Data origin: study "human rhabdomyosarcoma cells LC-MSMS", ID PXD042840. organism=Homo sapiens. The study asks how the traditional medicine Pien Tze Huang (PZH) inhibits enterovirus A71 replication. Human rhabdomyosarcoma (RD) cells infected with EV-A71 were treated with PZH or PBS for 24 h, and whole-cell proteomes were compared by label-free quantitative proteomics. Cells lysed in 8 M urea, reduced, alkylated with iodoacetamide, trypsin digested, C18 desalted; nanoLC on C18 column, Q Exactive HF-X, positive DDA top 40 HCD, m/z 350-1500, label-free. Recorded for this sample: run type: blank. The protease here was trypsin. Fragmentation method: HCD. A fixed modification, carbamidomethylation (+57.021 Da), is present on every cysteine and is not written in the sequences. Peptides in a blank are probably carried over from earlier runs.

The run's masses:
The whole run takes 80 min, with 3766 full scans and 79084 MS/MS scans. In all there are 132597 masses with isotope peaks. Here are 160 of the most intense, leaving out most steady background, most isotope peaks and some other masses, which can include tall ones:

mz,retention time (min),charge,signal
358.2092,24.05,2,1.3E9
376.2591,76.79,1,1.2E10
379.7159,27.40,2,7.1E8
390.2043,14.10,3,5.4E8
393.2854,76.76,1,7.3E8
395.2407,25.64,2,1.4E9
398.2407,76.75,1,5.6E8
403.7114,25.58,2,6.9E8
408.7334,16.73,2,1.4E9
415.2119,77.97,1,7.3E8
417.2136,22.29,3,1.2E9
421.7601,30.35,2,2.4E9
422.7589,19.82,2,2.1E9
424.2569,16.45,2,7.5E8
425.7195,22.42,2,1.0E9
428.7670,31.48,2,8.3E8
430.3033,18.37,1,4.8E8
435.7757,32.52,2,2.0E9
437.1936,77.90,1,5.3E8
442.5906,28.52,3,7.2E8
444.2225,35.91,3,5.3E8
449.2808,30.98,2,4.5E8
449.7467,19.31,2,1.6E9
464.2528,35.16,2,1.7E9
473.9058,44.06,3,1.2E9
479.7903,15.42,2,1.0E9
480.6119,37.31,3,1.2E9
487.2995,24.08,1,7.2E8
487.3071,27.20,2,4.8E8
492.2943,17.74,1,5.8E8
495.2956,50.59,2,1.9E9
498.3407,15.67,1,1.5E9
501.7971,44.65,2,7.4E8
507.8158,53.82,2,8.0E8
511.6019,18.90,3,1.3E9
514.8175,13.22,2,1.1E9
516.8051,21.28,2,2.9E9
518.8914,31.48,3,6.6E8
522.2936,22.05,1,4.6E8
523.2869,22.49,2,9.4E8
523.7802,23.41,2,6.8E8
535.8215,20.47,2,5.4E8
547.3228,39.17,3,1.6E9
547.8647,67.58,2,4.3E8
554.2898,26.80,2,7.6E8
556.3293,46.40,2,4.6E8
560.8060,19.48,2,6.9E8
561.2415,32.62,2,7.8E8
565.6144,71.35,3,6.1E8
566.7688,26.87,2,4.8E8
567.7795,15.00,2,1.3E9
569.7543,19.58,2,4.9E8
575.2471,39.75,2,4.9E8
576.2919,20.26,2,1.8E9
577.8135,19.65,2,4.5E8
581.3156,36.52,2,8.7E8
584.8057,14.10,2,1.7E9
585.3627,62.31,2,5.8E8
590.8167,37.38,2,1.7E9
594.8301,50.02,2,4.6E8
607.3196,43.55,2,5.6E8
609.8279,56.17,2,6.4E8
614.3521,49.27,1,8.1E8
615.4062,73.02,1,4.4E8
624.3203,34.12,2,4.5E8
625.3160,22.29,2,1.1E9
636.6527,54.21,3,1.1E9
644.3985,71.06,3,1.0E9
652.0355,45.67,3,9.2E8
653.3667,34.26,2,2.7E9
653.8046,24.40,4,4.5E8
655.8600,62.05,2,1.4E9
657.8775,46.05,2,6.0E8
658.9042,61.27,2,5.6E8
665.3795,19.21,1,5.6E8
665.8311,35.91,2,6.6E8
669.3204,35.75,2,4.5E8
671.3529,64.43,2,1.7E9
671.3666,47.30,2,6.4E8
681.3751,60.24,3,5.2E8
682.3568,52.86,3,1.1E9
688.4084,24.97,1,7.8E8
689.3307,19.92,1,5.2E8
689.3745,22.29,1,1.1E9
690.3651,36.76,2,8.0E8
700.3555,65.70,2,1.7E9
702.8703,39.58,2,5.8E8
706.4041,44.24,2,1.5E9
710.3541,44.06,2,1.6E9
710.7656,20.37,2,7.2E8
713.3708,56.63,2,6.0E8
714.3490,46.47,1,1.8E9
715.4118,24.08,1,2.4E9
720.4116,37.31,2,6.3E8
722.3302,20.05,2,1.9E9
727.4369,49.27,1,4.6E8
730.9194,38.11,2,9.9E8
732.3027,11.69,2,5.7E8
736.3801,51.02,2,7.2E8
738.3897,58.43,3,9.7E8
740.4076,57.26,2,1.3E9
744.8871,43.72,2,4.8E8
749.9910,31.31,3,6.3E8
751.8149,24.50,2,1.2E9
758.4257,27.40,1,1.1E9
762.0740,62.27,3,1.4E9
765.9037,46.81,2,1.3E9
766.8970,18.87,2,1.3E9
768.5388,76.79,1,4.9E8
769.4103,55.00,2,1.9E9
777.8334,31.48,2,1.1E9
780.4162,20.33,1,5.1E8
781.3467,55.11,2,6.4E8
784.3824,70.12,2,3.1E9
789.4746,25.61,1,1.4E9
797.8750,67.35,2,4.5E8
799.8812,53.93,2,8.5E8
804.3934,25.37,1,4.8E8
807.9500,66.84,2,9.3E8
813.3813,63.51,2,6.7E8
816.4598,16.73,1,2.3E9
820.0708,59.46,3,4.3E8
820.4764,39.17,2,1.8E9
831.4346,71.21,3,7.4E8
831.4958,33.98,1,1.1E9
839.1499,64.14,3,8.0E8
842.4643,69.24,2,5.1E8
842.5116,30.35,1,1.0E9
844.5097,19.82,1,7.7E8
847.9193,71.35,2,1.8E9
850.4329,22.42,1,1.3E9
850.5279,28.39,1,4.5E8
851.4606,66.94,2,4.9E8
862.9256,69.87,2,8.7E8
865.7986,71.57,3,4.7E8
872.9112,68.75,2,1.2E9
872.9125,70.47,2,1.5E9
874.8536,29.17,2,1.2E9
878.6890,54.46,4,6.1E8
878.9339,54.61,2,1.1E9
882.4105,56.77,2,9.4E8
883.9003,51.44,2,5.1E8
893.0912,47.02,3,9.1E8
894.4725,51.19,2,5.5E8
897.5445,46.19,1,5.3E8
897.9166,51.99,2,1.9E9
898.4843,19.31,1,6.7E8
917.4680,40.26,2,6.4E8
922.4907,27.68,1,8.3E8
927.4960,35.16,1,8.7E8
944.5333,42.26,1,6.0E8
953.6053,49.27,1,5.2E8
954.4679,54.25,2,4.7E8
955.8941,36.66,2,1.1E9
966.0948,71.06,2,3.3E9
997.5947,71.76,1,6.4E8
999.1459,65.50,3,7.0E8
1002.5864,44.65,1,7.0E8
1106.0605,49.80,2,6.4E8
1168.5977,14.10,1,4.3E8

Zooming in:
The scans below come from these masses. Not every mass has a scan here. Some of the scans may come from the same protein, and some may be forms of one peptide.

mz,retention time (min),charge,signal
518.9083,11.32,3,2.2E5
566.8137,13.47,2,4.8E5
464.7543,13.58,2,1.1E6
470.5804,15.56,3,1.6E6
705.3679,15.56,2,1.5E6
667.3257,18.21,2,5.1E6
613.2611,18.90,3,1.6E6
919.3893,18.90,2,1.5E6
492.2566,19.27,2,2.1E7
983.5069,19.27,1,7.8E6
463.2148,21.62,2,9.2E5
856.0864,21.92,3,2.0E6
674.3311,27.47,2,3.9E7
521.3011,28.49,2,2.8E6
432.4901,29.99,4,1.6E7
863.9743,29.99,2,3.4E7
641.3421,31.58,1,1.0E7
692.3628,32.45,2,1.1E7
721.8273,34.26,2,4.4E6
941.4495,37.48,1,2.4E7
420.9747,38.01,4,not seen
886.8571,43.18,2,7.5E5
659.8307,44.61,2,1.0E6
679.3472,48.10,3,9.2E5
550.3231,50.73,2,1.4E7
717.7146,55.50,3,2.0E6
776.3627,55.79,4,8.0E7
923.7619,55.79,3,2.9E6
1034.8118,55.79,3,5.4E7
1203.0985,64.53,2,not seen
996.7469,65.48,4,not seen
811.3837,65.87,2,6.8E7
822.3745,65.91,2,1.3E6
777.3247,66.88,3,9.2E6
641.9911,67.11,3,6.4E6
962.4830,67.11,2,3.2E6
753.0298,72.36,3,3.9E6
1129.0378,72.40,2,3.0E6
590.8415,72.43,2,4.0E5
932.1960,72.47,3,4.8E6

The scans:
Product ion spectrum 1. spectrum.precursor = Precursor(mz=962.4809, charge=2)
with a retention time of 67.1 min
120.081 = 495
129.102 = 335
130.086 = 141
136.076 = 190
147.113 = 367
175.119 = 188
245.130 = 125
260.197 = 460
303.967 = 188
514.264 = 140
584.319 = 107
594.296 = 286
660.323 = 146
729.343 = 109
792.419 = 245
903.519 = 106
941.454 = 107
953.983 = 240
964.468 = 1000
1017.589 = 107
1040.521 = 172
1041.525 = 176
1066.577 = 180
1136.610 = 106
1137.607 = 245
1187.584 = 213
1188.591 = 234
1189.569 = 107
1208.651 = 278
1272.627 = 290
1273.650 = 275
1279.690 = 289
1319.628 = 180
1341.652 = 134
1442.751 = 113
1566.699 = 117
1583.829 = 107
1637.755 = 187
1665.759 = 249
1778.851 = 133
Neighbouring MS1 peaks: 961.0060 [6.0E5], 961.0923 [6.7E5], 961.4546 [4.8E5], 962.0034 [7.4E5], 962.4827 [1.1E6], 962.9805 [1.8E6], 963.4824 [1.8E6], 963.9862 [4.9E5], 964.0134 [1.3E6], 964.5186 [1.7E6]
Labelled peaks:
imm F 120.081
y1-H2O 129.102
y1-NH3 130.086
y1 147.113
y2 260.197
b5 584.319
b10++ 594.296
b8 941.454
b9 1040.521
b9 13C 1041.525
b10 1187.584
b10 13C 1188.591
First choice: ELNARPMEVFMCSVLK (fairly confident, 90%)
Protein: Small COPII coat GTPase SAR1A (SAR1A, Q9NR31)

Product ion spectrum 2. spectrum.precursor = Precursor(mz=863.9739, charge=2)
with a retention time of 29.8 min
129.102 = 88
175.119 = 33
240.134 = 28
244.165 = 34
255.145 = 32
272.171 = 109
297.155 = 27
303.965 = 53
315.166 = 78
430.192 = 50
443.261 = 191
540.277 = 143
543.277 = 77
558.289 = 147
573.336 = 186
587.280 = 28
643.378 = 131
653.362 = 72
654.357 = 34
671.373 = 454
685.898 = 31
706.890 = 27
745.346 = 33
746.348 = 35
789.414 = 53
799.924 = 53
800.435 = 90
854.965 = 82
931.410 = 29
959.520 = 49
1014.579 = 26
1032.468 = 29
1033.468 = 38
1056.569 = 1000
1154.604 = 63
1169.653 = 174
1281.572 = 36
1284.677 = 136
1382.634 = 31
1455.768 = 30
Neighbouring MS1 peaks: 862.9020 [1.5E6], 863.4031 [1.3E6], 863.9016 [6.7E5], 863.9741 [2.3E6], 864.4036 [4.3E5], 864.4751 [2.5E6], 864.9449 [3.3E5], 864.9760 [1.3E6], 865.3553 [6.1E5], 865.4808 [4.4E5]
Labelled peaks:
y1 175.119
y2-NH3 255.145
y2 272.171
b3-H2O 297.155
b3 315.166
int. GEKD 430.192
b4 443.261
b5-H2O 540.277
b5 558.289
y5 573.336
a6 643.378
b6-H2O 653.362
b6 671.373
y13++ 706.890
y7 789.414
y15++ 799.924
p-H2O++ 854.965
y9 959.520
y10 1056.569
b11 1154.604
y11 1169.653
y12 1284.677
b14 1455.768
First choice: KGEKDIPGLTDTTVPR (confident, 99%)
Protein: Small ribosomal subunit protein eS6 (RPS6, P62753)

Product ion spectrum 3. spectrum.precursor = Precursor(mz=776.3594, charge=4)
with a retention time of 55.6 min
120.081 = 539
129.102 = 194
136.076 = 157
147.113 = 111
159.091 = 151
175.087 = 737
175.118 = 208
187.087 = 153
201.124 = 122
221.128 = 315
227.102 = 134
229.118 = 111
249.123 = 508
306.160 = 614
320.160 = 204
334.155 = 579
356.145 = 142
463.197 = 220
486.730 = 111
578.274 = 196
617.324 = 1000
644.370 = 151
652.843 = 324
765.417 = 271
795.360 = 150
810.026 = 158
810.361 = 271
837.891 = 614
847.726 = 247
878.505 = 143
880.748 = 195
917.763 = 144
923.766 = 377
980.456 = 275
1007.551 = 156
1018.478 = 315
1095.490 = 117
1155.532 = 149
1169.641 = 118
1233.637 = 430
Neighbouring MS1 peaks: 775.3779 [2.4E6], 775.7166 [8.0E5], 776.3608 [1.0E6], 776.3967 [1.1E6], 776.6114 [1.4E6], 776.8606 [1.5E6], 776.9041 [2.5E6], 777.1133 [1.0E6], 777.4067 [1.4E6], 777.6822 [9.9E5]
Labelled peaks:
imm F 120.081
imm Y 136.076
imm W 159.091
y1 175.118
int. IS 201.124
int. EV 229.118
a2 306.160
b2 334.155
b3 463.197
y10++ 578.274
y5 644.370
y22+++ 810.026
y22+++ 13C 810.361
y15++ 837.891
y23+++ 847.726
y24+++ 880.748
y25+++ 923.766
y18++ 980.456
y9 1018.478
y10 1155.532
First choice: FWEVISDEHGIDPTGTYHGDSDLQLDR (fairly confident, 90%)
Protein: Tubulin beta chain (TUBB, P07437)
Likely co-fragmented peptide: TFAPEEISAM[+15.9949]VLTK [z=2] - y1 147.113, b2 249.123, b3 320.160, y7 765.417, y8 878.505, y11 1233.637

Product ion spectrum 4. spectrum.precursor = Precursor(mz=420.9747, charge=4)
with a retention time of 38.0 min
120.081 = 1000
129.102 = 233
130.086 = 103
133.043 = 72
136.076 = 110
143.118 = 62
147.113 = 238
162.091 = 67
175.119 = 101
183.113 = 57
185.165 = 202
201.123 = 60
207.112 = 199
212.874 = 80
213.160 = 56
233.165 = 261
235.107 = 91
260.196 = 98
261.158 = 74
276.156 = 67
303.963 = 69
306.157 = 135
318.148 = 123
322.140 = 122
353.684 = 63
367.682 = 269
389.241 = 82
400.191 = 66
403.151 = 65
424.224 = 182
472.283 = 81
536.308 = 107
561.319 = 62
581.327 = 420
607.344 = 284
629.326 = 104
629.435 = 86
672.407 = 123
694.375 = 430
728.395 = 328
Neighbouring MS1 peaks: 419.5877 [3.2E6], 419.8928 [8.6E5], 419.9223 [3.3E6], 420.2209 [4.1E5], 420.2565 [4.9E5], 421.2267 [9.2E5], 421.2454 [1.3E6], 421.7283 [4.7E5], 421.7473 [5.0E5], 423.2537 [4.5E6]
Labelled peaks:
y1-H2O 129.102
y1-NH3 130.086
imm C(cam) 133.043
y1 147.113
b5++ 318.148
b6++ 367.682
b7++ 424.224
y5 561.319
First choice: DRPHEVLLCSDLVK (fairly confident, 90%)
Protein: MICOS complex subunit MIC25 (CHCHD6, Q9BRQ6)

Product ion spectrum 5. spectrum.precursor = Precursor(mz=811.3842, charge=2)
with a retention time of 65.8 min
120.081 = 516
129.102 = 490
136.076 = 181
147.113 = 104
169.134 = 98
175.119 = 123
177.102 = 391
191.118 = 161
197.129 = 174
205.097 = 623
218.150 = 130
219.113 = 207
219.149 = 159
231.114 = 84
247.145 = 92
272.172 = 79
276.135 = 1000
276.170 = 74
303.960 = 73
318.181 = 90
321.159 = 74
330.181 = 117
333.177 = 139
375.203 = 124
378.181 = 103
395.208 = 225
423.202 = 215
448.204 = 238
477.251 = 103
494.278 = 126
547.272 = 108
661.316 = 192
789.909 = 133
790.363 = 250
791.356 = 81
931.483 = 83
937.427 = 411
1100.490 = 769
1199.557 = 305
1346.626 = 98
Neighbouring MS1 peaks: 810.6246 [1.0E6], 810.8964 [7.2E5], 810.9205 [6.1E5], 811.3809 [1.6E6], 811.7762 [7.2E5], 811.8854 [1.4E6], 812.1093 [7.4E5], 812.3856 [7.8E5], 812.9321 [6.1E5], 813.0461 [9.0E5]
Labelled peaks:
imm F 120.081
y1-H2O 129.102
imm Y 136.076
y1 147.113
a2 177.102
int. FA-CO 191.118
b2 205.097
y2 218.150
int. FA 219.113
int. FV-CO 219.149
int. FV 247.145
b3 276.135
int. AFV 318.181
y3 333.177
a4 395.208
b4 423.202
y4 448.204
y5 547.272
y6 661.316
y7 790.363
y8 937.427
y9 1100.490
y10 1199.557
y11 1346.626
First choice: GFAFVYFENVDDAK (confident, 99%)
Protein: Transformer-2 protein homolog beta (TRA2B, P62995)

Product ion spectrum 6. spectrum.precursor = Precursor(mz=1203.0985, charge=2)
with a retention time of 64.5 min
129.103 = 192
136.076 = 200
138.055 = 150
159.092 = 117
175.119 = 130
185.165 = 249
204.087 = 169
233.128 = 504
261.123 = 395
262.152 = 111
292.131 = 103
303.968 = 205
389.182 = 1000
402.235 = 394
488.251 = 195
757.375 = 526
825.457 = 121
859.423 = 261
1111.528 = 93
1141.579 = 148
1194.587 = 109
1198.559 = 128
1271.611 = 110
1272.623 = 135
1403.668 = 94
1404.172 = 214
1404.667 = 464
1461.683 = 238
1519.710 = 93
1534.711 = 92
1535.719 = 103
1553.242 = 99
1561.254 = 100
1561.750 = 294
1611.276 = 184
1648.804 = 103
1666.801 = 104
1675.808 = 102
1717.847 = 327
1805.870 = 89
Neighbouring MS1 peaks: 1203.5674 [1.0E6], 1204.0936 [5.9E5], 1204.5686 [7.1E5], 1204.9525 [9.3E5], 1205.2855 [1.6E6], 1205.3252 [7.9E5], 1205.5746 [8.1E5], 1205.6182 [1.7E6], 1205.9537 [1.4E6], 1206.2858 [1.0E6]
Labelled peaks:
y1-H2O 129.103
y4 402.235
y7 757.375
p-NH3++ 1194.587
y13 1271.611
y13 13C 1272.623
b15 1535.719
b16 1648.804
First choice: IKN[+0.9840]GMTLLMMGSADALPEEPSAK (tentative, 40%); or something else (tentative, 60%)
Protein: Ubiquitin carboxyl-terminal hydrolase 14 (USP14, P54578), if the peptide is right

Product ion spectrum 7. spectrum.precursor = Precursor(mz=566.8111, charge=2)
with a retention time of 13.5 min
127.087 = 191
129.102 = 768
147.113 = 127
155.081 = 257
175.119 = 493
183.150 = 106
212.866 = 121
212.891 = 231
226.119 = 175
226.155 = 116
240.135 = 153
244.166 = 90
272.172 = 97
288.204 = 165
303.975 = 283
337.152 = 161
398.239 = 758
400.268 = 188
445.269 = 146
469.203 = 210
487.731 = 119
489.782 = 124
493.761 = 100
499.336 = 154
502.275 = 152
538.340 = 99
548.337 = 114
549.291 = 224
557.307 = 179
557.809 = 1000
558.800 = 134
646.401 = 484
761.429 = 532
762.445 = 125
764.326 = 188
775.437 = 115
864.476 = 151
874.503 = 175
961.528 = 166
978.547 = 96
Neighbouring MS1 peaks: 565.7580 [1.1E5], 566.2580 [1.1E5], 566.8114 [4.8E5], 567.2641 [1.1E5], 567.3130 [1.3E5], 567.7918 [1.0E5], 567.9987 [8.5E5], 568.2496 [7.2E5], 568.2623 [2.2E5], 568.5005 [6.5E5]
Labelled peaks:
y1-H2O 129.102
y1 147.113
y2-H2O 226.155
y2 244.166
y3 400.268
y7++ 445.269
b4-H2O 469.203
b8++ 493.761
y4 499.336
p-H2O++ 557.809
y5 646.401
y6 761.429
First choice: ENKDFVRPK (confident, 99%)
Protein: Neuronal migration protein doublecortin (DCX, O43602)

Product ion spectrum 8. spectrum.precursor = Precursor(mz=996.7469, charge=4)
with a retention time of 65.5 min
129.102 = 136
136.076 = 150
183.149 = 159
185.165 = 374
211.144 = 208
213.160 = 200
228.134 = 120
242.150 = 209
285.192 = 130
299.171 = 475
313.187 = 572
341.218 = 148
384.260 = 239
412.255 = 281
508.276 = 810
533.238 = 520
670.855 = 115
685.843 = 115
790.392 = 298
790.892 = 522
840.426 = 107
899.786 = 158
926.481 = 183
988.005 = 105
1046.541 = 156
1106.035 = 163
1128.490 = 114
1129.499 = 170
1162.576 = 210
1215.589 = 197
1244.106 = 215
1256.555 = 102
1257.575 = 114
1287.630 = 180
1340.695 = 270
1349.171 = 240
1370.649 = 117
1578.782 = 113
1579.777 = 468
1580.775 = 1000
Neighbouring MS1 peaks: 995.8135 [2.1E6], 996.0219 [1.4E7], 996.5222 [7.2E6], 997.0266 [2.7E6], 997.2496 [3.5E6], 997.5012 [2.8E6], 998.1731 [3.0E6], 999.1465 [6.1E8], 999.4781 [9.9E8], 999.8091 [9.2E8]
Labelled peaks:
y1-H2O 129.102
imm Y 136.076
a2 185.165
b2 213.160
b3 341.218
y4 508.276
y11++ 685.843
y22+++ 899.786
b9 926.481
y18++ 1106.035
y9 1129.499
y19++ 1162.576
y20++ 1244.106
y10 1257.575
b12 1287.630
y22++ 1349.171
First choice: VLQN[+0.9840]GGDKLETMPLYLEDDIRPDIKDDIYDPTYK (tentative, 45%); or VLQNGGDKLETMPLYLEDDIRPDIKDDIYDPTYK with an M+1 precursor (doubtful, 5%); or something else (tentative, 50%)
Protein: Stearoyl-CoA desaturase (SCD, O00767), if the peptide is right

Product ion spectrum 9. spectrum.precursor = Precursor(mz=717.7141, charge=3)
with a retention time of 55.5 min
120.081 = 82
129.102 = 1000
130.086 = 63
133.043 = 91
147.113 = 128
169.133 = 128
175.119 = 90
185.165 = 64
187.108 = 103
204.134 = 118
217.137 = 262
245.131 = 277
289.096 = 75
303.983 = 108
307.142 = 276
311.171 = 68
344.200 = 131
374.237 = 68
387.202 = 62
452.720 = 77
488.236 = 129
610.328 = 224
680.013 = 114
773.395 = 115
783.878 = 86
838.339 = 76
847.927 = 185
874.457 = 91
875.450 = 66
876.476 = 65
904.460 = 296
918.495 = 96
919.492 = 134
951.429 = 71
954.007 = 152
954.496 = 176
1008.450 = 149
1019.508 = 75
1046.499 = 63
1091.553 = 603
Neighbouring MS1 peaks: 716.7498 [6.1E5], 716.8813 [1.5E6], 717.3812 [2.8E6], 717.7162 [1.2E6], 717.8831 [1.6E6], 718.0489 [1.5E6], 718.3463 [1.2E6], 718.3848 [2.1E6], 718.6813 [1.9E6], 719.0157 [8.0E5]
Labelled peaks:
imm F 120.081
y1-H2O 129.102
y1-NH3 130.086
imm C(cam) 133.043
y1 147.113
a2 217.137
b2 245.131
y2 307.142
b3 344.200
y16+++ 680.013
y12++ 783.878
y13++ 847.927
y14++ 904.460
y15++ 954.007
y16++ 1019.508
First choice: IMVIKDIEREDIEFICK (fairly confident, 90%)
Protein: T-complex protein 1 subunit delta (CCT4, P50991)

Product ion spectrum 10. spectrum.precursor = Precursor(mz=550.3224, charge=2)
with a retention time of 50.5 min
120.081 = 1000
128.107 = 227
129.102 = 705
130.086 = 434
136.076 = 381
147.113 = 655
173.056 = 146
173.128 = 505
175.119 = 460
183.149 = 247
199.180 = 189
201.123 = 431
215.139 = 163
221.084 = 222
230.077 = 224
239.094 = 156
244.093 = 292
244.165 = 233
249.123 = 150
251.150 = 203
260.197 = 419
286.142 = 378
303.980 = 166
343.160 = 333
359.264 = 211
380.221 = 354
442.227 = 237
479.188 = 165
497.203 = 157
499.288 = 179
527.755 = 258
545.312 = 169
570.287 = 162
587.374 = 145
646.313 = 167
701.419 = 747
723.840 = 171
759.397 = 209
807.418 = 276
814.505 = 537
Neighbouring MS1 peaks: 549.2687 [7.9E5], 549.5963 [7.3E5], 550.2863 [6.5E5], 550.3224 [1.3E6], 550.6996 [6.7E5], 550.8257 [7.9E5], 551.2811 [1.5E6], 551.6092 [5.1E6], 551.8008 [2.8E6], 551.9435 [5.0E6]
Labelled peaks:
y1-H2O 129.102
y1-NH3 130.086
y1 147.113
b2 173.056
y2 260.197
b3 286.142
int. NEV 343.160
y3 359.264
int. NEVV 442.227
y5 587.374
y6 701.419
y7 814.505
First choice: GDIINEVVLK (confident, 99%)
Protein: Torsin-3A (TOR3A, Q9H497)

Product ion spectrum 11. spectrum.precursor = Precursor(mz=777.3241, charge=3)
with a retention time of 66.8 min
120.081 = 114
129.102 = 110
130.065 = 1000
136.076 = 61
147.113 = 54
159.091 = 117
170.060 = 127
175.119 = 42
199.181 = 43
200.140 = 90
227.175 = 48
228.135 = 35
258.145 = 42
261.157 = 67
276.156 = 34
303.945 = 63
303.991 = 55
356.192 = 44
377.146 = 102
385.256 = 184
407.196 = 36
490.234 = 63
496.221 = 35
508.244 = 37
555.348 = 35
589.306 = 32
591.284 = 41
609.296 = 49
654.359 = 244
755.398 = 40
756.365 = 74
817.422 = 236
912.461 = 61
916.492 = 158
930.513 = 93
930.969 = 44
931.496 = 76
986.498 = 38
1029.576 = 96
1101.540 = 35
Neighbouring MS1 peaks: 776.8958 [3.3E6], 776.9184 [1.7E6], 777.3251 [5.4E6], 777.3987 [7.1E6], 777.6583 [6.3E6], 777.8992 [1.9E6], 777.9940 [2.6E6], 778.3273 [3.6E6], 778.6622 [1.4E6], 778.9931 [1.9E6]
Labelled peaks: nothing assigned
First choice: no peptide assigned
A peptide near this m/z would explain some peaks: FGGDFLVYPGDPLR [z=2] - y1 175.119, b4 377.146, y3 385.256, y6 654.359, y7 817.422, y8 916.492, y9 1029.576

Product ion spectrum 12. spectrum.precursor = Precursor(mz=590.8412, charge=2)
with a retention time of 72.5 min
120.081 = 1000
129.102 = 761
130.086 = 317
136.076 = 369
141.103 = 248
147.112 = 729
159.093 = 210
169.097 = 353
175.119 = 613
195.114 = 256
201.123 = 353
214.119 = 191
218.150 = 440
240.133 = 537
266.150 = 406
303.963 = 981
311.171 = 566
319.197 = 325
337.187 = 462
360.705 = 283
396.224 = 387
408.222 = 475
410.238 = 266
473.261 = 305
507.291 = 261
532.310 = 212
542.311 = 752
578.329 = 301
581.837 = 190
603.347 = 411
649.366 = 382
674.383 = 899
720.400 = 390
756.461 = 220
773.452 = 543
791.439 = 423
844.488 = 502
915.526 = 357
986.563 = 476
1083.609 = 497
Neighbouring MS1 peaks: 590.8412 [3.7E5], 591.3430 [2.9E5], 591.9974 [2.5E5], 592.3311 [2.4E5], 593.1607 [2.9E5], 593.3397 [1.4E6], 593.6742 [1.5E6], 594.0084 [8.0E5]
Labelled peaks:
y1-H2O 129.102
y1-NH3 130.086
int. PA-CO 141.103
y1 147.112
int. PA 169.097
b2 195.114
y2-NH3 201.123
int. AAA 214.119
y2 218.150
int. PAA 240.133
b3 266.150
int. PAAA 311.171
y3 319.197
b4 337.187
b5 408.222
int. PAAAV 410.238
b6 507.291
y6 532.310
y13++ 542.311
b7 578.329
p-H2O++ 581.837
y7 603.347
b8 649.366
y8 674.383
b9 720.400
y9 773.452
b10 791.439
y10 844.488
y11 915.526
y12 986.563
y13 1083.609
First choice: PPAAAVAAAAATAK (confident, 99%)
Protein: Poly(U)-binding-splicing factor PUF60 (PUF60, Q9UHX1)

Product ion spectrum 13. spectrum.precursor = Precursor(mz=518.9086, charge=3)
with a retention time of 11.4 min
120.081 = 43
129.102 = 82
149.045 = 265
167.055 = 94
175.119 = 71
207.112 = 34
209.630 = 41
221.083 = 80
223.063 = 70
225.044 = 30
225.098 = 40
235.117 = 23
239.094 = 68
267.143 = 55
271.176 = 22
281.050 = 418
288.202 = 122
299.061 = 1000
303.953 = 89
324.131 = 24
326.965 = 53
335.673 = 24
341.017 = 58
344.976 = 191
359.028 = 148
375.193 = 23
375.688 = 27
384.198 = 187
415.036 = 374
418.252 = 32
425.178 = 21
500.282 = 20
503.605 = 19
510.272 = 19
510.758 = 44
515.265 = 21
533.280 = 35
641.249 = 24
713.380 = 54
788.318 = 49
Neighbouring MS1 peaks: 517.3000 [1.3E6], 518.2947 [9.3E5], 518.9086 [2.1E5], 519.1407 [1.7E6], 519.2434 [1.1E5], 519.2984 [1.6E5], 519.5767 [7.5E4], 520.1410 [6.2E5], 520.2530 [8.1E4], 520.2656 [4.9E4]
Labelled peaks:
imm F 120.081
y1 175.119
a2 207.112
y3++ 209.630
y4++ 267.143
y5++ 335.673
y6-H2O++ 375.193
y6-NH3++ 375.688
y6++ 384.198
y3 418.252
y4-H2O 515.265
y4 533.280
b7 788.318
First choice: FSETHADPHN[+0.9840]SRR (leaning, 70%); or something else (doubtful, 30%)
Protein: Stearoyl-CoA desaturase (SCD, O00767), if the peptide is right

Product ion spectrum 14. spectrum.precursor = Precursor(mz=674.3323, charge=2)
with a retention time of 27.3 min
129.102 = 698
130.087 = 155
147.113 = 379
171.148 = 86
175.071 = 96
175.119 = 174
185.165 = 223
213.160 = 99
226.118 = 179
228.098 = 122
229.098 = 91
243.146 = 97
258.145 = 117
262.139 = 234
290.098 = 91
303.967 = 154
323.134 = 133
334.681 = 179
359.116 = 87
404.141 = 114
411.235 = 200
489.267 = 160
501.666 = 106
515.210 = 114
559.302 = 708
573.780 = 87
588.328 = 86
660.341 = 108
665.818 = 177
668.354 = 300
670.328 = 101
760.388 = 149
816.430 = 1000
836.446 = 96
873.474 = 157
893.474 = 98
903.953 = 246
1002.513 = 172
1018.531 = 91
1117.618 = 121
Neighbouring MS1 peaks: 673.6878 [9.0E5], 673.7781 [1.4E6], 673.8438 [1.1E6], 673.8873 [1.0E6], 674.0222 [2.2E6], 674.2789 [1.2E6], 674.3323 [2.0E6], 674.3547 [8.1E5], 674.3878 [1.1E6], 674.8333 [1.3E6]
Labelled peaks:
y1-H2O 129.102
y1-NH3 130.087
y1 147.113
b2 175.071
y2 262.139
b3 290.098
b4 404.141
y4 489.267
b5-NH3 515.210
p-NH3++ 665.818
y7 816.430
First choice: SSDNKPMVNLDK (confident, 99%)
Protein: SAP domain-containing ribonucleoprotein (SARNP, P82979)

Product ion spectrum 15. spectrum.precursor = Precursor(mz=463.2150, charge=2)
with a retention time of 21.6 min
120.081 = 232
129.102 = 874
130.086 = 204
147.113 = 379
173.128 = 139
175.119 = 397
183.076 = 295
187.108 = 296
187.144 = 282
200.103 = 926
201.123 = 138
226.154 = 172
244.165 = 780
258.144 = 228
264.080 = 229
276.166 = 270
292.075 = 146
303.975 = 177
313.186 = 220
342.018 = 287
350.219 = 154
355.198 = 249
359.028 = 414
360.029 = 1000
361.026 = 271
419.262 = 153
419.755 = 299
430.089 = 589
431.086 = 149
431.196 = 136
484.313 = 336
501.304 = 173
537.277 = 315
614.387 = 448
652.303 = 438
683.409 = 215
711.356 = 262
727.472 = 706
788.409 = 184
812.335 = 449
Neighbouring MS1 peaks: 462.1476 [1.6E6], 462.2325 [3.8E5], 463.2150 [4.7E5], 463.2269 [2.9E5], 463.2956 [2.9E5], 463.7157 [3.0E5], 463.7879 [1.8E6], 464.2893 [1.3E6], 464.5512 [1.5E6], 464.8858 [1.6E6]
Labelled peaks:
imm F 120.081
y1 175.119
y5 537.277
y6 652.303
y7 812.335
First choice: ICDFGASR (fairly confident, 90%)
Protein: Mitogen-activated protein kinase kinase kinase 20 (MAP3K20, Q9NYL2)

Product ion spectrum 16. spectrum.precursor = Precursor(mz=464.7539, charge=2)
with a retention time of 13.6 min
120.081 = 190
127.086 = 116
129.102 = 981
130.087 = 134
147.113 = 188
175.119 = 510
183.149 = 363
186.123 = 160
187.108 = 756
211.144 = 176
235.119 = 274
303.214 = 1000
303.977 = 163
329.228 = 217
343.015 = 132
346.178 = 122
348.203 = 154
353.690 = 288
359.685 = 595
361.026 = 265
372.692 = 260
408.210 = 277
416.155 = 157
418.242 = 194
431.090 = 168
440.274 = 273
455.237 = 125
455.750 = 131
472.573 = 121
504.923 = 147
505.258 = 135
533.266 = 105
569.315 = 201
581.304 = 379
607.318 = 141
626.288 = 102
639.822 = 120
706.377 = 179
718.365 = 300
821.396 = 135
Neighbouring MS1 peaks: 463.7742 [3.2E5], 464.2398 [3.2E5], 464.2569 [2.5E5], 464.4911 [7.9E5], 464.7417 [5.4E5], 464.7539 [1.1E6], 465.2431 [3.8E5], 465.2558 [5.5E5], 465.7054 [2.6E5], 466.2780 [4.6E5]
Labelled peaks:
y1 175.119
a2 183.149
b2 211.144
int. PH 235.119
y2 303.214
b3 348.203
y5++ 359.685
y6++ 408.210
int. HYN[+0.9840] 416.155
y3 418.242
p-H2O++ 455.750
y4 581.304
b5 626.288
y5 718.365
First choice: LPHYN[+0.9840]KR (confident, 99%)
Protein: Histone H2B type F-S (H2BC12L, P57053)

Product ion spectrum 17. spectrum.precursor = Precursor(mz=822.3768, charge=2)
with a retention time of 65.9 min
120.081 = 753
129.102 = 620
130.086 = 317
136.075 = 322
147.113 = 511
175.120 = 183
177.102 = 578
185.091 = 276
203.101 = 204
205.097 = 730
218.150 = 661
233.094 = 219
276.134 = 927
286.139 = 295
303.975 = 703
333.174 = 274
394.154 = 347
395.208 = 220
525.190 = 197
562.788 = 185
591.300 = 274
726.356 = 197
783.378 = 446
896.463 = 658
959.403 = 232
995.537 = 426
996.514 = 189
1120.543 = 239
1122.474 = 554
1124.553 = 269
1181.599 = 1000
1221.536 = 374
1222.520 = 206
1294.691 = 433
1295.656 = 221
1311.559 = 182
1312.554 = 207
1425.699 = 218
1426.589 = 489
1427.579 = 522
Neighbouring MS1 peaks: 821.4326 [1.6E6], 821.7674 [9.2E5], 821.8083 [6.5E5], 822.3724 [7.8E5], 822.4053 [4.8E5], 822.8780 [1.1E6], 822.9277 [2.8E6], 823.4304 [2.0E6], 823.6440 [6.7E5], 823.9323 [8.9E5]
Against scan 5, this peptide measures about 21.99 Da heavier. Recurring here: scan 5's b2, b3, y1, y2 and y3. Shifted by that mass: scan 5's y8 to 959.403, y9 to 1122.474, y10 to 1221.536.
Labelled peaks:
imm F 120.081
y1-H2O 129.102
y1-NH3 130.086
imm Y 136.075
y1 147.113
a2 177.102
b2 205.097
y2 218.150
b3 276.134
y3 333.174
y8 959.403
y9 1122.474
y10 1221.536
b11 1311.559
b11 13C 1312.554
b12 1426.589
b12 13C 1427.579
First choice: GFAFVYFENVDDAK plus a sodium ion in place of a proton (+21.982 Da), site not determined (fairly confident, 90%)
Protein: Transformer-2 protein homolog beta (TRA2B, P62995)

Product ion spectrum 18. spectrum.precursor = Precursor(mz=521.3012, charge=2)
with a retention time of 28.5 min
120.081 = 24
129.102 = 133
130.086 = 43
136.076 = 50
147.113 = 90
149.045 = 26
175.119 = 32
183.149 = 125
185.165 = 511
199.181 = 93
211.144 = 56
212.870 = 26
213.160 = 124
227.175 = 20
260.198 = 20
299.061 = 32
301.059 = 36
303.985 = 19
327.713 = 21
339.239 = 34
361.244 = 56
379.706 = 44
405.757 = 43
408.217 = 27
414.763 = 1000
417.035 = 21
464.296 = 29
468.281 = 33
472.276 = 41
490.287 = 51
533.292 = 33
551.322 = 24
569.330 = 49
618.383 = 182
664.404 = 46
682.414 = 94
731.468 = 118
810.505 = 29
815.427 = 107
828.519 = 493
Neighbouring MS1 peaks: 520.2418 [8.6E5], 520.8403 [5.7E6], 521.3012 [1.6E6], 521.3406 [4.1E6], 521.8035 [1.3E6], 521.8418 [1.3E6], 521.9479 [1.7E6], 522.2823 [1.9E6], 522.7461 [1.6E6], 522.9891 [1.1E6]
Labelled peaks:
y1-H2O 129.102
y1-NH3 130.086
y1 147.113
a2 199.181
b2 227.175
y2 260.198
y3 361.244
y7++ 379.706
y8++ 408.217
y5 533.292
y8 815.427
First choice: ILGPQGN[+0.9840]TIK (fairly confident, 90%)
Protein: KH domain-containing, RNA-binding, signal transduction-associated protein 1 (KHDRBS1, Q07666)

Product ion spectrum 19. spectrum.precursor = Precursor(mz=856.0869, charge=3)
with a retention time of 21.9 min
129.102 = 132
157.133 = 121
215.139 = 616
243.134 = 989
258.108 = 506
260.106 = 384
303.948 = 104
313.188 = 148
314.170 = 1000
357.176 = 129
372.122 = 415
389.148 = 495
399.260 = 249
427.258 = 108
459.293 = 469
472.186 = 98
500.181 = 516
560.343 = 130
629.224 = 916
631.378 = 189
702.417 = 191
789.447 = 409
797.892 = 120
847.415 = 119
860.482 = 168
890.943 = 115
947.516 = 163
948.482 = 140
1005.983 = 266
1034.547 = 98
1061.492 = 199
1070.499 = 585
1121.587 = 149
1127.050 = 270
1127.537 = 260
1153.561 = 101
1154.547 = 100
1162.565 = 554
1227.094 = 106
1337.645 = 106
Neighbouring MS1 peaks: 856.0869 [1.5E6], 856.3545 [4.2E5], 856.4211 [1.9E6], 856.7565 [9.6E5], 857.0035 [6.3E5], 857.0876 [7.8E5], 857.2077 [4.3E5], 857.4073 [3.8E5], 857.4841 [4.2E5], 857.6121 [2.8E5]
Labelled peaks:
y1-H2O 129.102
a2 215.139
b2 243.134
int. PSK 313.188
b3 314.170
int. ATPS 357.176
a4 399.260
b4 427.258
y4 459.293
y5 560.343
y6 631.378
y7 702.417
y8 789.447
y16++ 797.892
y9 860.482
y18++ 890.943
y10 947.516
y19++ 948.482
y20++ 1005.983
y11 1034.547
y21-H2O++ 1061.492
y21++ 1070.499
y12 1121.587
y22++ 1127.050
y23-H2O++ 1153.561
y23++ 1162.565
y24++ 1227.094
y14 1337.645
First choice: LEAIEDDSVKETDSSSASAATPSKK (confident, 99%)
Protein: Ubiquitin carboxyl-terminal hydrolase 14 (USP14, P54578)

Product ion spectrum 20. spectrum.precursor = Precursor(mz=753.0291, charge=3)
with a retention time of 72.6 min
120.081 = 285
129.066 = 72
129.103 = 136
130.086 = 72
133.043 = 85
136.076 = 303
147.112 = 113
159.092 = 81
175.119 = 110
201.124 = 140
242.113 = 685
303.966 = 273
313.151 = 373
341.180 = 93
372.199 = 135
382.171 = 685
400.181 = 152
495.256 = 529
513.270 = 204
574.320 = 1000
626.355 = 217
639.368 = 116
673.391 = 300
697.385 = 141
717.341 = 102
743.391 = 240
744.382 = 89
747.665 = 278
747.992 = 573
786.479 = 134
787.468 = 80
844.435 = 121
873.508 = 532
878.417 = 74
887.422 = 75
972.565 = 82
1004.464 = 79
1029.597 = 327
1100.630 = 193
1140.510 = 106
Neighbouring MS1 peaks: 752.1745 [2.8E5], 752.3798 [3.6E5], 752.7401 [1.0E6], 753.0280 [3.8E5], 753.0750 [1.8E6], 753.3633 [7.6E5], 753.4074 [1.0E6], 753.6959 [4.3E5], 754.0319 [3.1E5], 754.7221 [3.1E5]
Labelled peaks:
imm F 120.081
y1-H2O 129.103
y1-NH3 130.086
imm C(cam) 133.043
imm Y 136.076
y1 147.112
y6++ 372.199
y6 743.391
y7 844.435
y8 1004.464
b9 1140.510
First choice: FPLMLDMYELCTPELQEK (fairly confident, 90%)
Protein: Ubiquitin carboxyl-terminal hydrolase 14 (USP14, P54578)

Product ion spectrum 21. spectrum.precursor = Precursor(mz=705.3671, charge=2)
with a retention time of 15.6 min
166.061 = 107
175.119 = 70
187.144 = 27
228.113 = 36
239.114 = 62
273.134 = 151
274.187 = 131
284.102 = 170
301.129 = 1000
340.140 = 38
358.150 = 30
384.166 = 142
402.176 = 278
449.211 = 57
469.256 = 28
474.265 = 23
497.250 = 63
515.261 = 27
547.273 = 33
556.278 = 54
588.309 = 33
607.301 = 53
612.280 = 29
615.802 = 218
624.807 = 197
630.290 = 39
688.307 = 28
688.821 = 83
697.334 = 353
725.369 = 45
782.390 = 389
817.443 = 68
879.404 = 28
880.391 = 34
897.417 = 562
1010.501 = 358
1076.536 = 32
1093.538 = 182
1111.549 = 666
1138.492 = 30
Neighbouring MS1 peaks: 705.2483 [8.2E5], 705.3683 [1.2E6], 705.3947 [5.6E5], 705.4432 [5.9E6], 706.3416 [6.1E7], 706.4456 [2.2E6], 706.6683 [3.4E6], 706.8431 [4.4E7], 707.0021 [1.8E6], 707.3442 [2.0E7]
Labelled peaks:
y1 175.119
y5 607.301
y7 817.443
y9 1076.536
First choice: VPHCVPISAHHR (fairly confident, 90%)
Protein: Developmentally-regulated GTP-binding protein 1 (DRG1, Q9Y295)

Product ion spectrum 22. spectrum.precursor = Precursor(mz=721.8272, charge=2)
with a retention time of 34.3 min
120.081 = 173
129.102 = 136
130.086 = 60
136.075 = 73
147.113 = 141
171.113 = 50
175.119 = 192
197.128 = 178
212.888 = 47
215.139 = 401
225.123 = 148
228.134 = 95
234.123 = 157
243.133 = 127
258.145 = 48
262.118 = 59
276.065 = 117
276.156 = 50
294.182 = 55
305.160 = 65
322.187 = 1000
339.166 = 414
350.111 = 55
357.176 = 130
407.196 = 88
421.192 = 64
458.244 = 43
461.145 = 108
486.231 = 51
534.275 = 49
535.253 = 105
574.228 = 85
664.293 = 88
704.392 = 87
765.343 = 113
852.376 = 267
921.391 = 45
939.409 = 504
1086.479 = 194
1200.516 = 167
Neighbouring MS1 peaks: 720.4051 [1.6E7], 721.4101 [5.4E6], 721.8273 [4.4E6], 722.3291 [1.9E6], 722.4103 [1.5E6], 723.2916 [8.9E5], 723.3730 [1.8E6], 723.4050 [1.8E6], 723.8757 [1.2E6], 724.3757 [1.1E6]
Labelled peaks:
imm F 120.081
y1-H2O 129.102
y1-NH3 130.086
y1 147.113
a2 215.139
b2-H2O 225.123
int. LN 228.134
int. NF-CO 234.123
b2 243.133
y2-H2O 258.145
int. NF 262.118
y2 276.156
b3-H2O 339.166
b3 357.176
y3 407.196
b4-H2O 486.231
y4 535.253
y5 664.293
y6 765.343
y7 852.376
y8-H2O 921.391
y8 939.409
y9 1086.479
y10 1200.516
First choice: ELNFSSTEQMEK (confident, 99%)
Protein: Retinal rod rhodopsin-sensitive cGMP 3',5'-cyclic phosphodiesterase subunit delta (PDE6D, O43924)

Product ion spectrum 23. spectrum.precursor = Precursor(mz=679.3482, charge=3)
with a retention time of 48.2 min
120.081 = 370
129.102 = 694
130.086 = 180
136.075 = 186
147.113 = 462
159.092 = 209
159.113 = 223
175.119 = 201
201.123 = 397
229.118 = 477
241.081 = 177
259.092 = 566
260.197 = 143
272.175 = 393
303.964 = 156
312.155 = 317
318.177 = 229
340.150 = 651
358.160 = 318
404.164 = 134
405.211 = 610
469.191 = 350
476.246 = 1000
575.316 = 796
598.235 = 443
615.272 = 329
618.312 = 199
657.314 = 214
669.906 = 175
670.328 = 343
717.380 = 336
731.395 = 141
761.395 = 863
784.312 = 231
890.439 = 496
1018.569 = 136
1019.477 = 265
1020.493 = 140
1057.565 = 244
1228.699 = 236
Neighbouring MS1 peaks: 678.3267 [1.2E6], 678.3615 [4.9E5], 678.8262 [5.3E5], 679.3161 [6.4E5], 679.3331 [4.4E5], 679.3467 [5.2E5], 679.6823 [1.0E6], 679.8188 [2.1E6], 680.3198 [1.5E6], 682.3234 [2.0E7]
Labelled peaks:
imm F 120.081
y1-H2O 129.102
y1-NH3 130.086
y1 147.113
y5 618.312
y6 731.395
y8-H2O 1020.493
First choice: GKENQLQLSCFIN[+0.9840]QEVK (tentative, 55%); or DISSDAFTALDPLGDKEIK with an M+1 precursor (doubtful, 10%); or something else (doubtful, 35%)
Protein: Ubiquitin carboxyl-terminal hydrolase 14 (USP14, P54578), if the peptide is right

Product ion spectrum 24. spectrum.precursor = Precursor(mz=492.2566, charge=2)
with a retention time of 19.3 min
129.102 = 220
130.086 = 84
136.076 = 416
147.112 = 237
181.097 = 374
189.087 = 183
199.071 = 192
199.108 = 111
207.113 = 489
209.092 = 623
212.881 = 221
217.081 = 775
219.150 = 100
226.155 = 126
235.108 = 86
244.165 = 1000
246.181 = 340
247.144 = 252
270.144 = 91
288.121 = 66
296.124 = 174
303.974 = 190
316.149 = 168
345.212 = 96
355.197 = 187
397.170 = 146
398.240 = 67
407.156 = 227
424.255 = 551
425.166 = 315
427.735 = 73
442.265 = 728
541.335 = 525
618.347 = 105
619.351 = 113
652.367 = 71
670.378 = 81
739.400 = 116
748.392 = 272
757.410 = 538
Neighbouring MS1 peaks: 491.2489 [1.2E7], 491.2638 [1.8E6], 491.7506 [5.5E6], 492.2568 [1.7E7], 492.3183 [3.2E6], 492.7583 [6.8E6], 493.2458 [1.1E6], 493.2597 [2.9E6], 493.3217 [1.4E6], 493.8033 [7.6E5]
Labelled peaks:
y1-H2O 129.102
y1-NH3 130.086
y1 147.112
int. SE-CO 189.087
int. SE-H2O 199.071
a2 199.108
b2-H2O 209.092
int. SE 217.081
y2-H2O 226.155
y2 244.165
b3-H2O 296.124
int. SEV 316.149
y3 345.212
y4-H2O 424.255
b4-H2O 425.166
y8++ 427.735
y4 442.265
y5 541.335
y6-H2O 652.367
y6 670.378
y7-H2O 739.400
y7 757.410
First choice: EPSEVPTPK (confident, 99%)
Protein: High mobility group protein HMG-I/HMG-Y (HMGA1, P17096)

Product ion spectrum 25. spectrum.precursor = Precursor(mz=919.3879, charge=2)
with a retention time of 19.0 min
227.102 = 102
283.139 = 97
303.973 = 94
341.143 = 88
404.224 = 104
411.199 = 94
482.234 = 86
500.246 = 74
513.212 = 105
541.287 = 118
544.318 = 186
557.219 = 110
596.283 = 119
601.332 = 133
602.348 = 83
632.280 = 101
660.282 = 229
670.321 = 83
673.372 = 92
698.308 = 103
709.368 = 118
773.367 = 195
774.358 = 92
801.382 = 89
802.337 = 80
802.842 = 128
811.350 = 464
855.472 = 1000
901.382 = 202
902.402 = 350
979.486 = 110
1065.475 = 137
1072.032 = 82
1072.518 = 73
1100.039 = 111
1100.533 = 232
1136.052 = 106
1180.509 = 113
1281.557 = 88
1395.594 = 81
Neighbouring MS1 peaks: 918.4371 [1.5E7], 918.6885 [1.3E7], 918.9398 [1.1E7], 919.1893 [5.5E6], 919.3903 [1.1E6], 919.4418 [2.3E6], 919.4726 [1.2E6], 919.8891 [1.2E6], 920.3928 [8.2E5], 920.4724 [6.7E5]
Labelled peaks:
int. PEN 341.143
y4 404.224
y5 541.287
b5 557.219
y11-H2O++ 632.280
y6 670.321
y12++ 698.308
y7 801.382
y14-H2O++ 802.337
y14-NH3++ 802.842
y14++ 811.350
y8 902.402
y9 1065.475
y10 1180.509
y11 1281.557
y12 1395.594
First choice: TDPENTDYTMEHGATR (confident, 99%)
Protein: Splicing factor YJU2 (YJU2, Q9BW85)

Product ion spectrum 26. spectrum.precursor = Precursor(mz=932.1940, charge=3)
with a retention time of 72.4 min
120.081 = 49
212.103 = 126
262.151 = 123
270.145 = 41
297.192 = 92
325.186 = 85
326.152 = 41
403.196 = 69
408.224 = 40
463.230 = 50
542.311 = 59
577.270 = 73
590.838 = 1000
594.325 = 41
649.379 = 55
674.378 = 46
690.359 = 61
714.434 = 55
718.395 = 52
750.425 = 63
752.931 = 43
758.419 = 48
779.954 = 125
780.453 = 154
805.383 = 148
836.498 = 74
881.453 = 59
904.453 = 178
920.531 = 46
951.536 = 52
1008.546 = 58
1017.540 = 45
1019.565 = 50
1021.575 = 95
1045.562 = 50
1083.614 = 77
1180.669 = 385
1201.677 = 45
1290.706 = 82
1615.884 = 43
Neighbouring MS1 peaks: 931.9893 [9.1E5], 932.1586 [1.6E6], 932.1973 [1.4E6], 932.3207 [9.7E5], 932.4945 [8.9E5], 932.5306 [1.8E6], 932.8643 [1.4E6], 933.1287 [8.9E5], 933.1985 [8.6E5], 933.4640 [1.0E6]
Compared with scan 12, the neutral mass is about 1613.89 Da heavier. Recurring here: scan 12's y8, y13 and y13++.
Labelled peaks:
int. PGG 212.103
int. TPA 270.145
int. PGGL 325.186
int. PPM 326.152
int. PPAAA 408.224
y13++ 542.311
y14++ 590.838
y8 674.378
y18++ 752.931
b9 920.531
b10 1021.575
y13 1083.614
y14 1180.669
b13 1290.706
First choice: AVTPPMPLLTPATPGGLPPAAAVAAAAATAK (tentative, 60%); or something else (tentative, 40%)
Protein: Poly(U)-binding-splicing factor PUF60 (PUF60, Q9UHX1), if the peptide is right

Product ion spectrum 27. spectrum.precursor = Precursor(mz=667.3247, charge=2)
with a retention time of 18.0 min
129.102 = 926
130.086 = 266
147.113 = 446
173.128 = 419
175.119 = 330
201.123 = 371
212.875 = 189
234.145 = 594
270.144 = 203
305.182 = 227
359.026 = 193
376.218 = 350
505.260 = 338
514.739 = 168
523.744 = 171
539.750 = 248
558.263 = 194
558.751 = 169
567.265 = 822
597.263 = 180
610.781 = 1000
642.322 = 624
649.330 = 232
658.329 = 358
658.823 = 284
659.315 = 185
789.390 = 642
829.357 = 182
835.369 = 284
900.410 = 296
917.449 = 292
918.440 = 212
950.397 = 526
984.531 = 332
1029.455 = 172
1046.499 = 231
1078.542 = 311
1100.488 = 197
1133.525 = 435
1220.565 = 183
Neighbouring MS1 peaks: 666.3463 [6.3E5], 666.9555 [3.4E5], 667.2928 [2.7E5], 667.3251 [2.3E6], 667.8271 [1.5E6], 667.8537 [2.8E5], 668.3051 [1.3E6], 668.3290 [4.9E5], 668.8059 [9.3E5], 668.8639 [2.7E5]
Labelled peaks:
y1-H2O 129.102
y1-NH3 130.086
y1 147.113
a2 173.128
b2 201.123
y2 234.145
b3-H2O 270.144
y3 305.182
y4 376.218
y5 505.260
y9-H2O++ 514.739
y9++ 523.744
y10-H2O++ 558.263
y10-NH3++ 558.751
y10++ 567.265
y11++ 610.781
y6 642.322
p-H2O++ 658.329
y7 789.390
y8-NH3 900.410
y8 917.449
b9 1029.455
y9 1046.499
b10 1100.488
y10 1133.525
y11 1220.565
First choice: LSSEQFHEAASK (confident, 99%)
Protein: MICOS complex subunit MIC25 (CHCHD6, Q9BRQ6)

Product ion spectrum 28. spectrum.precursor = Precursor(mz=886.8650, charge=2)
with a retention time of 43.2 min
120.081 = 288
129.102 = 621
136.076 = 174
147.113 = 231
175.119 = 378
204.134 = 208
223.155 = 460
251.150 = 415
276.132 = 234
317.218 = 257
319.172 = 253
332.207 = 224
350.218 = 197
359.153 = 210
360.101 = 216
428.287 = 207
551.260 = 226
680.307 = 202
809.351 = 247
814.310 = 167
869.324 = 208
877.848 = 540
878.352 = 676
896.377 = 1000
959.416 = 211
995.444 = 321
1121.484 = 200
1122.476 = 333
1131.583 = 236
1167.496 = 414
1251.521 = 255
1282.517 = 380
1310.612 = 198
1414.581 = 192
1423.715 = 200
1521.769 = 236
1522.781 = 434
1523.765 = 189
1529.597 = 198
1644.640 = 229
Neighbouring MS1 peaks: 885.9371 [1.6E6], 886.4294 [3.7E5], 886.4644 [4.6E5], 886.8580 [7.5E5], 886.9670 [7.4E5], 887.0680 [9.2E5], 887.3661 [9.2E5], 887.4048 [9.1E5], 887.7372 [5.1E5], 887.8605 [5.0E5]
Labelled peaks: nothing assigned
First choice: no reliable match

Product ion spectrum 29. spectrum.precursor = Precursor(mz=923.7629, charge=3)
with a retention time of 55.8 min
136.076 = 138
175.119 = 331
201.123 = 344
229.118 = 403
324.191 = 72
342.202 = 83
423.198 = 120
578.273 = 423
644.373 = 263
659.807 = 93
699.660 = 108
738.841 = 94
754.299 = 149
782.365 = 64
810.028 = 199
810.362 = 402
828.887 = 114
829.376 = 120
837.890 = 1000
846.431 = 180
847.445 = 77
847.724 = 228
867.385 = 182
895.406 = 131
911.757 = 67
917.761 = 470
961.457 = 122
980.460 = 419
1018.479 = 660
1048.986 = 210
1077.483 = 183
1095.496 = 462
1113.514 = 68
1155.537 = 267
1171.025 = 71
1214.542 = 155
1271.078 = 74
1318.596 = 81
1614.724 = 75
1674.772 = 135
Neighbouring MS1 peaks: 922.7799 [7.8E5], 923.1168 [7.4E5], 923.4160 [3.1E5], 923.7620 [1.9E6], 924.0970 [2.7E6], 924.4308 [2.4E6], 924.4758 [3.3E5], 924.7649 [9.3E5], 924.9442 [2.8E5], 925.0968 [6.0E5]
Relative to scan 3, this peptide measures about 333.14 Da lighter. The two peak together, so the shorter may have broken off the longer in the ion source. The peaks in common include that scan's y1, y5, y9, y10, y10++, y15++, y22+++ and y23+++.
Labelled peaks:
imm Y 136.076
y1 175.119
a2 201.123
b2 229.118
b3-H2O 324.191
b3 342.202
int. HGID 423.198
y10++ 578.273
y5 644.373
y11++ 659.807
y13++ 738.841
a7 782.365
y22+++ 810.028
b7 810.362
y15-H2O++ 828.887
y15-NH3++ 829.376
y15++ 837.890
y7 846.431
y23+++ 847.724
b8 867.385
y16++ 895.406
p-H2O+++ 917.761
y8 961.457
b9 980.460
y9 1018.479
y19++ 1048.986
b10-H2O 1077.483
b10 1095.496
y20++ 1113.514
y10 1155.537
y21++ 1171.025
y22++ 1214.542
y23++ 1271.078
y11 1318.596
b15 1614.724
y15 1674.772
First choice: EVISDEHGIDPTGTYHGDSDLQLDR (confident, 99%)
Protein: Tubulin beta chain (TUBB, P07437)

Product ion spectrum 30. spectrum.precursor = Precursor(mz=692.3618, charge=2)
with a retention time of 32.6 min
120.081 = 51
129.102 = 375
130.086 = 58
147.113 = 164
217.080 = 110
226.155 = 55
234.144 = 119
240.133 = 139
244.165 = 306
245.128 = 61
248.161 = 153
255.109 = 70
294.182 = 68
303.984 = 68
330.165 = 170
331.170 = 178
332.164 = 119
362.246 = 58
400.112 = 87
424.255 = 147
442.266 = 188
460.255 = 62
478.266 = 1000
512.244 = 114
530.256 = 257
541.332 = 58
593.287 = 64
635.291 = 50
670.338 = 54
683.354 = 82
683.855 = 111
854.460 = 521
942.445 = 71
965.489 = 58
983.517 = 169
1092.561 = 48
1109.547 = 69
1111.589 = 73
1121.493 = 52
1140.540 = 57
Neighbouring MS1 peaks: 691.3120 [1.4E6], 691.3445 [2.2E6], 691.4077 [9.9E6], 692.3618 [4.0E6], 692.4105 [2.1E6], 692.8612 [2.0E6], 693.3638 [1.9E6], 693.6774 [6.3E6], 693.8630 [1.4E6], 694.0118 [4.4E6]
Relative to scan 24, this peptide measures about 400.21 Da heavier. Shared peaks include scan 24's y1, y2, y4 and y5.
Labelled peaks:
y1-H2O 129.102
y1-NH3 130.086
y1 147.113
int. SE 217.080
y2-H2O 226.155
y2 244.165
a3 245.128
b3-H2O 255.109
y4-H2O 424.255
y4 442.266
b5-H2O 512.244
b5 530.256
y5 541.332
p-H2O++ 683.354
p-NH3++ 683.855
y8 854.460
b9 942.445
y9-H2O 965.489
y9 983.517
y10 1111.589
b11 1140.540
First choice: GSQKEPSEVPTPK (confident, 99%)
Protein: High mobility group protein HMG-I/HMG-Y (HMGA1, P17096)

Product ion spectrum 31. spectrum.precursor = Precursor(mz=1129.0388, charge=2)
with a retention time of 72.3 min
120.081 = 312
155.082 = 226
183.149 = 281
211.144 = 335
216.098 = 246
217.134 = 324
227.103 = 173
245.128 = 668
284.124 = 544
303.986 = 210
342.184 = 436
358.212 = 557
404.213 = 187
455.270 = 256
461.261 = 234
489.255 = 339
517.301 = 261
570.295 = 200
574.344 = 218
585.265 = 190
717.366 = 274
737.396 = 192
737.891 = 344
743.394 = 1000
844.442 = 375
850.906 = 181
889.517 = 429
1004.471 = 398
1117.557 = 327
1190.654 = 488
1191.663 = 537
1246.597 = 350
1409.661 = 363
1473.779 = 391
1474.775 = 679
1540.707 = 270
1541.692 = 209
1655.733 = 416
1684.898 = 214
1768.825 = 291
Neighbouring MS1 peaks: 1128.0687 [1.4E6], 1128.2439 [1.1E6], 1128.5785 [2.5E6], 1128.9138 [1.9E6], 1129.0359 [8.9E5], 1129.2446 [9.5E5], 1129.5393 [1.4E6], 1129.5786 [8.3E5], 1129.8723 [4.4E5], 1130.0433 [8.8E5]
Same neutral mass as scan 20, in a different charge state and at about the same time. Recurring here: that scan's y6, y7 and y8.
Labelled peaks:
imm F 120.081
int. PL-CO 183.149
int. PL 211.144
a2 217.134
int. PE 227.103
b2 245.128
int. PLM 342.184
b3 358.212
y3 404.213
int. PLML 455.270
a4 461.261
b4 489.255
y4 517.301
int. PLMLD 570.295
b6 717.366
y6 743.394
y7 844.442
y8 1004.471
y9 1117.557
y10 1246.597
y11 1409.661
y12 1540.707
y13 1655.733
y14 1768.825
First choice: FPLMLDMYELCTPELQEK (confident, 99%)
Protein: Ubiquitin carboxyl-terminal hydrolase 14 (USP14, P54578)

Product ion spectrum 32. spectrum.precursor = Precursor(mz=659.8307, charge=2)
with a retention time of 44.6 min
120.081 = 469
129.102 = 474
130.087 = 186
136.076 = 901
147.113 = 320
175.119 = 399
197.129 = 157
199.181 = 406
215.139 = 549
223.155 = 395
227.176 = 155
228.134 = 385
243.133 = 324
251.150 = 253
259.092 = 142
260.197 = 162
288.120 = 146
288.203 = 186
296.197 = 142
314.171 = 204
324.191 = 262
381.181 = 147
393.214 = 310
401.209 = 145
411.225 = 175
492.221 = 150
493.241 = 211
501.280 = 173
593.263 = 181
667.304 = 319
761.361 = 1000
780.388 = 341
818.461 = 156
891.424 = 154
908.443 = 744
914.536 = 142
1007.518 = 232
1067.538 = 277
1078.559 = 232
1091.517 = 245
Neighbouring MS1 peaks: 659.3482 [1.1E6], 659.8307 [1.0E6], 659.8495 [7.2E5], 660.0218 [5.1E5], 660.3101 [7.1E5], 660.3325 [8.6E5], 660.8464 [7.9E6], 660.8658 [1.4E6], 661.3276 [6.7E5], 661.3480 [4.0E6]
Labelled peaks: nothing assigned
First choice: unknown

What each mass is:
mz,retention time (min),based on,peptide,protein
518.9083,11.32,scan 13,FSETHADPHN[+0.9840]SRR (uncertain),"SCD, if the peptide is right"
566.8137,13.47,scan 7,ENKDFVRPK,DCX
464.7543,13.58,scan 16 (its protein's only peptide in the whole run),LPHYN[+0.9840]KR,H2BC12L (rests on one peptide)
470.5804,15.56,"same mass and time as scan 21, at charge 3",VPHCVPISAHHR,DRG1
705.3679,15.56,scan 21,VPHCVPISAHHR,DRG1
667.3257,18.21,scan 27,LSSEQFHEAASK,CHCHD6
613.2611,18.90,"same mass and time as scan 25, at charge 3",TDPENTDYTMEHGATR,YJU2
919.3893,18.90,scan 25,TDPENTDYTMEHGATR,YJU2
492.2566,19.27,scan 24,EPSEVPTPK,HMGA1
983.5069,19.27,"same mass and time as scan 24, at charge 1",EPSEVPTPK,HMGA1
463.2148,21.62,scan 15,ICDFGASR,MAP3K20
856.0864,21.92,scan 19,LEAIEDDSVKETDSSSASAATPSKK,USP14
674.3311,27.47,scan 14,SSDNKPMVNLDK,SARNP
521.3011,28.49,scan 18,ILGPQGN[+0.9840]TIK,KHDRBS1
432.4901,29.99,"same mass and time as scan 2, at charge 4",KGEKDIPGLTDTTVPR,RPS6
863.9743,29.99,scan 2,KGEKDIPGLTDTTVPR,RPS6
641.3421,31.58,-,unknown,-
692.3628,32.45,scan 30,GSQKEPSEVPTPK,HMGA1
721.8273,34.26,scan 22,ELNFSSTEQMEK,PDE6D
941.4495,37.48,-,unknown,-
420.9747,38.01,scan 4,DRPHEVLLCSDLVK,CHCHD6
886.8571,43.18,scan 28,unknown,-
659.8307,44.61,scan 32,unknown,-
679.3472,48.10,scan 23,GKENQLQLSCFIN[+0.9840]QEVK (uncertain),"USP14, if the peptide is right"
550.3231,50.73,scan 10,GDIINEVVLK,TOR3A
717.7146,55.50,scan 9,IMVIKDIEREDIEFICK,CCT4
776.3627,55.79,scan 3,FWEVISDEHGIDPTGTYHGDSDLQLDR,TUBB
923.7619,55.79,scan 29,EVISDEHGIDPTGTYHGDSDLQLDR,TUBB
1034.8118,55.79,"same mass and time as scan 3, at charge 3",FWEVISDEHGIDPTGTYHGDSDLQLDR,TUBB
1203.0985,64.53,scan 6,IKN[+0.9840]GMTLLMMGSADALPEEPSAK (only a guess),"USP14, if the peptide is right"
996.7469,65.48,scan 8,VLQN[+0.9840]GGDKLETMPLYLEDDIRPDIKDDIYDPTYK (only a guess),"SCD, if the peptide is right"
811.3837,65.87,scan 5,GFAFVYFENVDDAK,TRA2B
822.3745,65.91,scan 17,"GFAFVYFENVDDAK and a sodium ion in place of a proton (+21.982 Da), position not fixed by the fragments",TRA2B
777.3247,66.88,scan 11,unknown,-
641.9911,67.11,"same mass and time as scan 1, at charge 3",ELNARPMEVFMCSVLK,SAR1A
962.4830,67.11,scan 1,ELNARPMEVFMCSVLK,SAR1A
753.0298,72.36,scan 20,FPLMLDMYELCTPELQEK,USP14
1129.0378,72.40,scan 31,FPLMLDMYELCTPELQEK,USP14
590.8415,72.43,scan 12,PPAAAVAAAAATAK,PUF60
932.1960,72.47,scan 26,AVTPPMPLLTPATPGGLPPAAAVAAAAATAK (uncertain),"PUF60, if the peptide is right"

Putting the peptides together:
- Scans 3 and 29: 2 peptides of Tubulin beta chain (TUBB, P07437). These scans cover residues 20-46 of its 444 residues.
- Scans 4 and 27: 2 peptides of MICOS complex subunit MIC25 (CHCHD6, Q9BRQ6). These scans cover residues 172-183 and 210-223 of its 235 residues.
- Scans 19, 20 and 31: 2 peptides of Ubiquitin carboxyl-terminal hydrolase 14 (USP14, P54578). These scans cover residues 215-239 and 349-366 of its 494 residues. Scans 6 and 23 may belong here too.
- Scans 24 and 30: 2 peptides of High mobility group protein HMG-I/HMG-Y (HMGA1, P17096). These scans cover residues 43-55 of its 107 residues.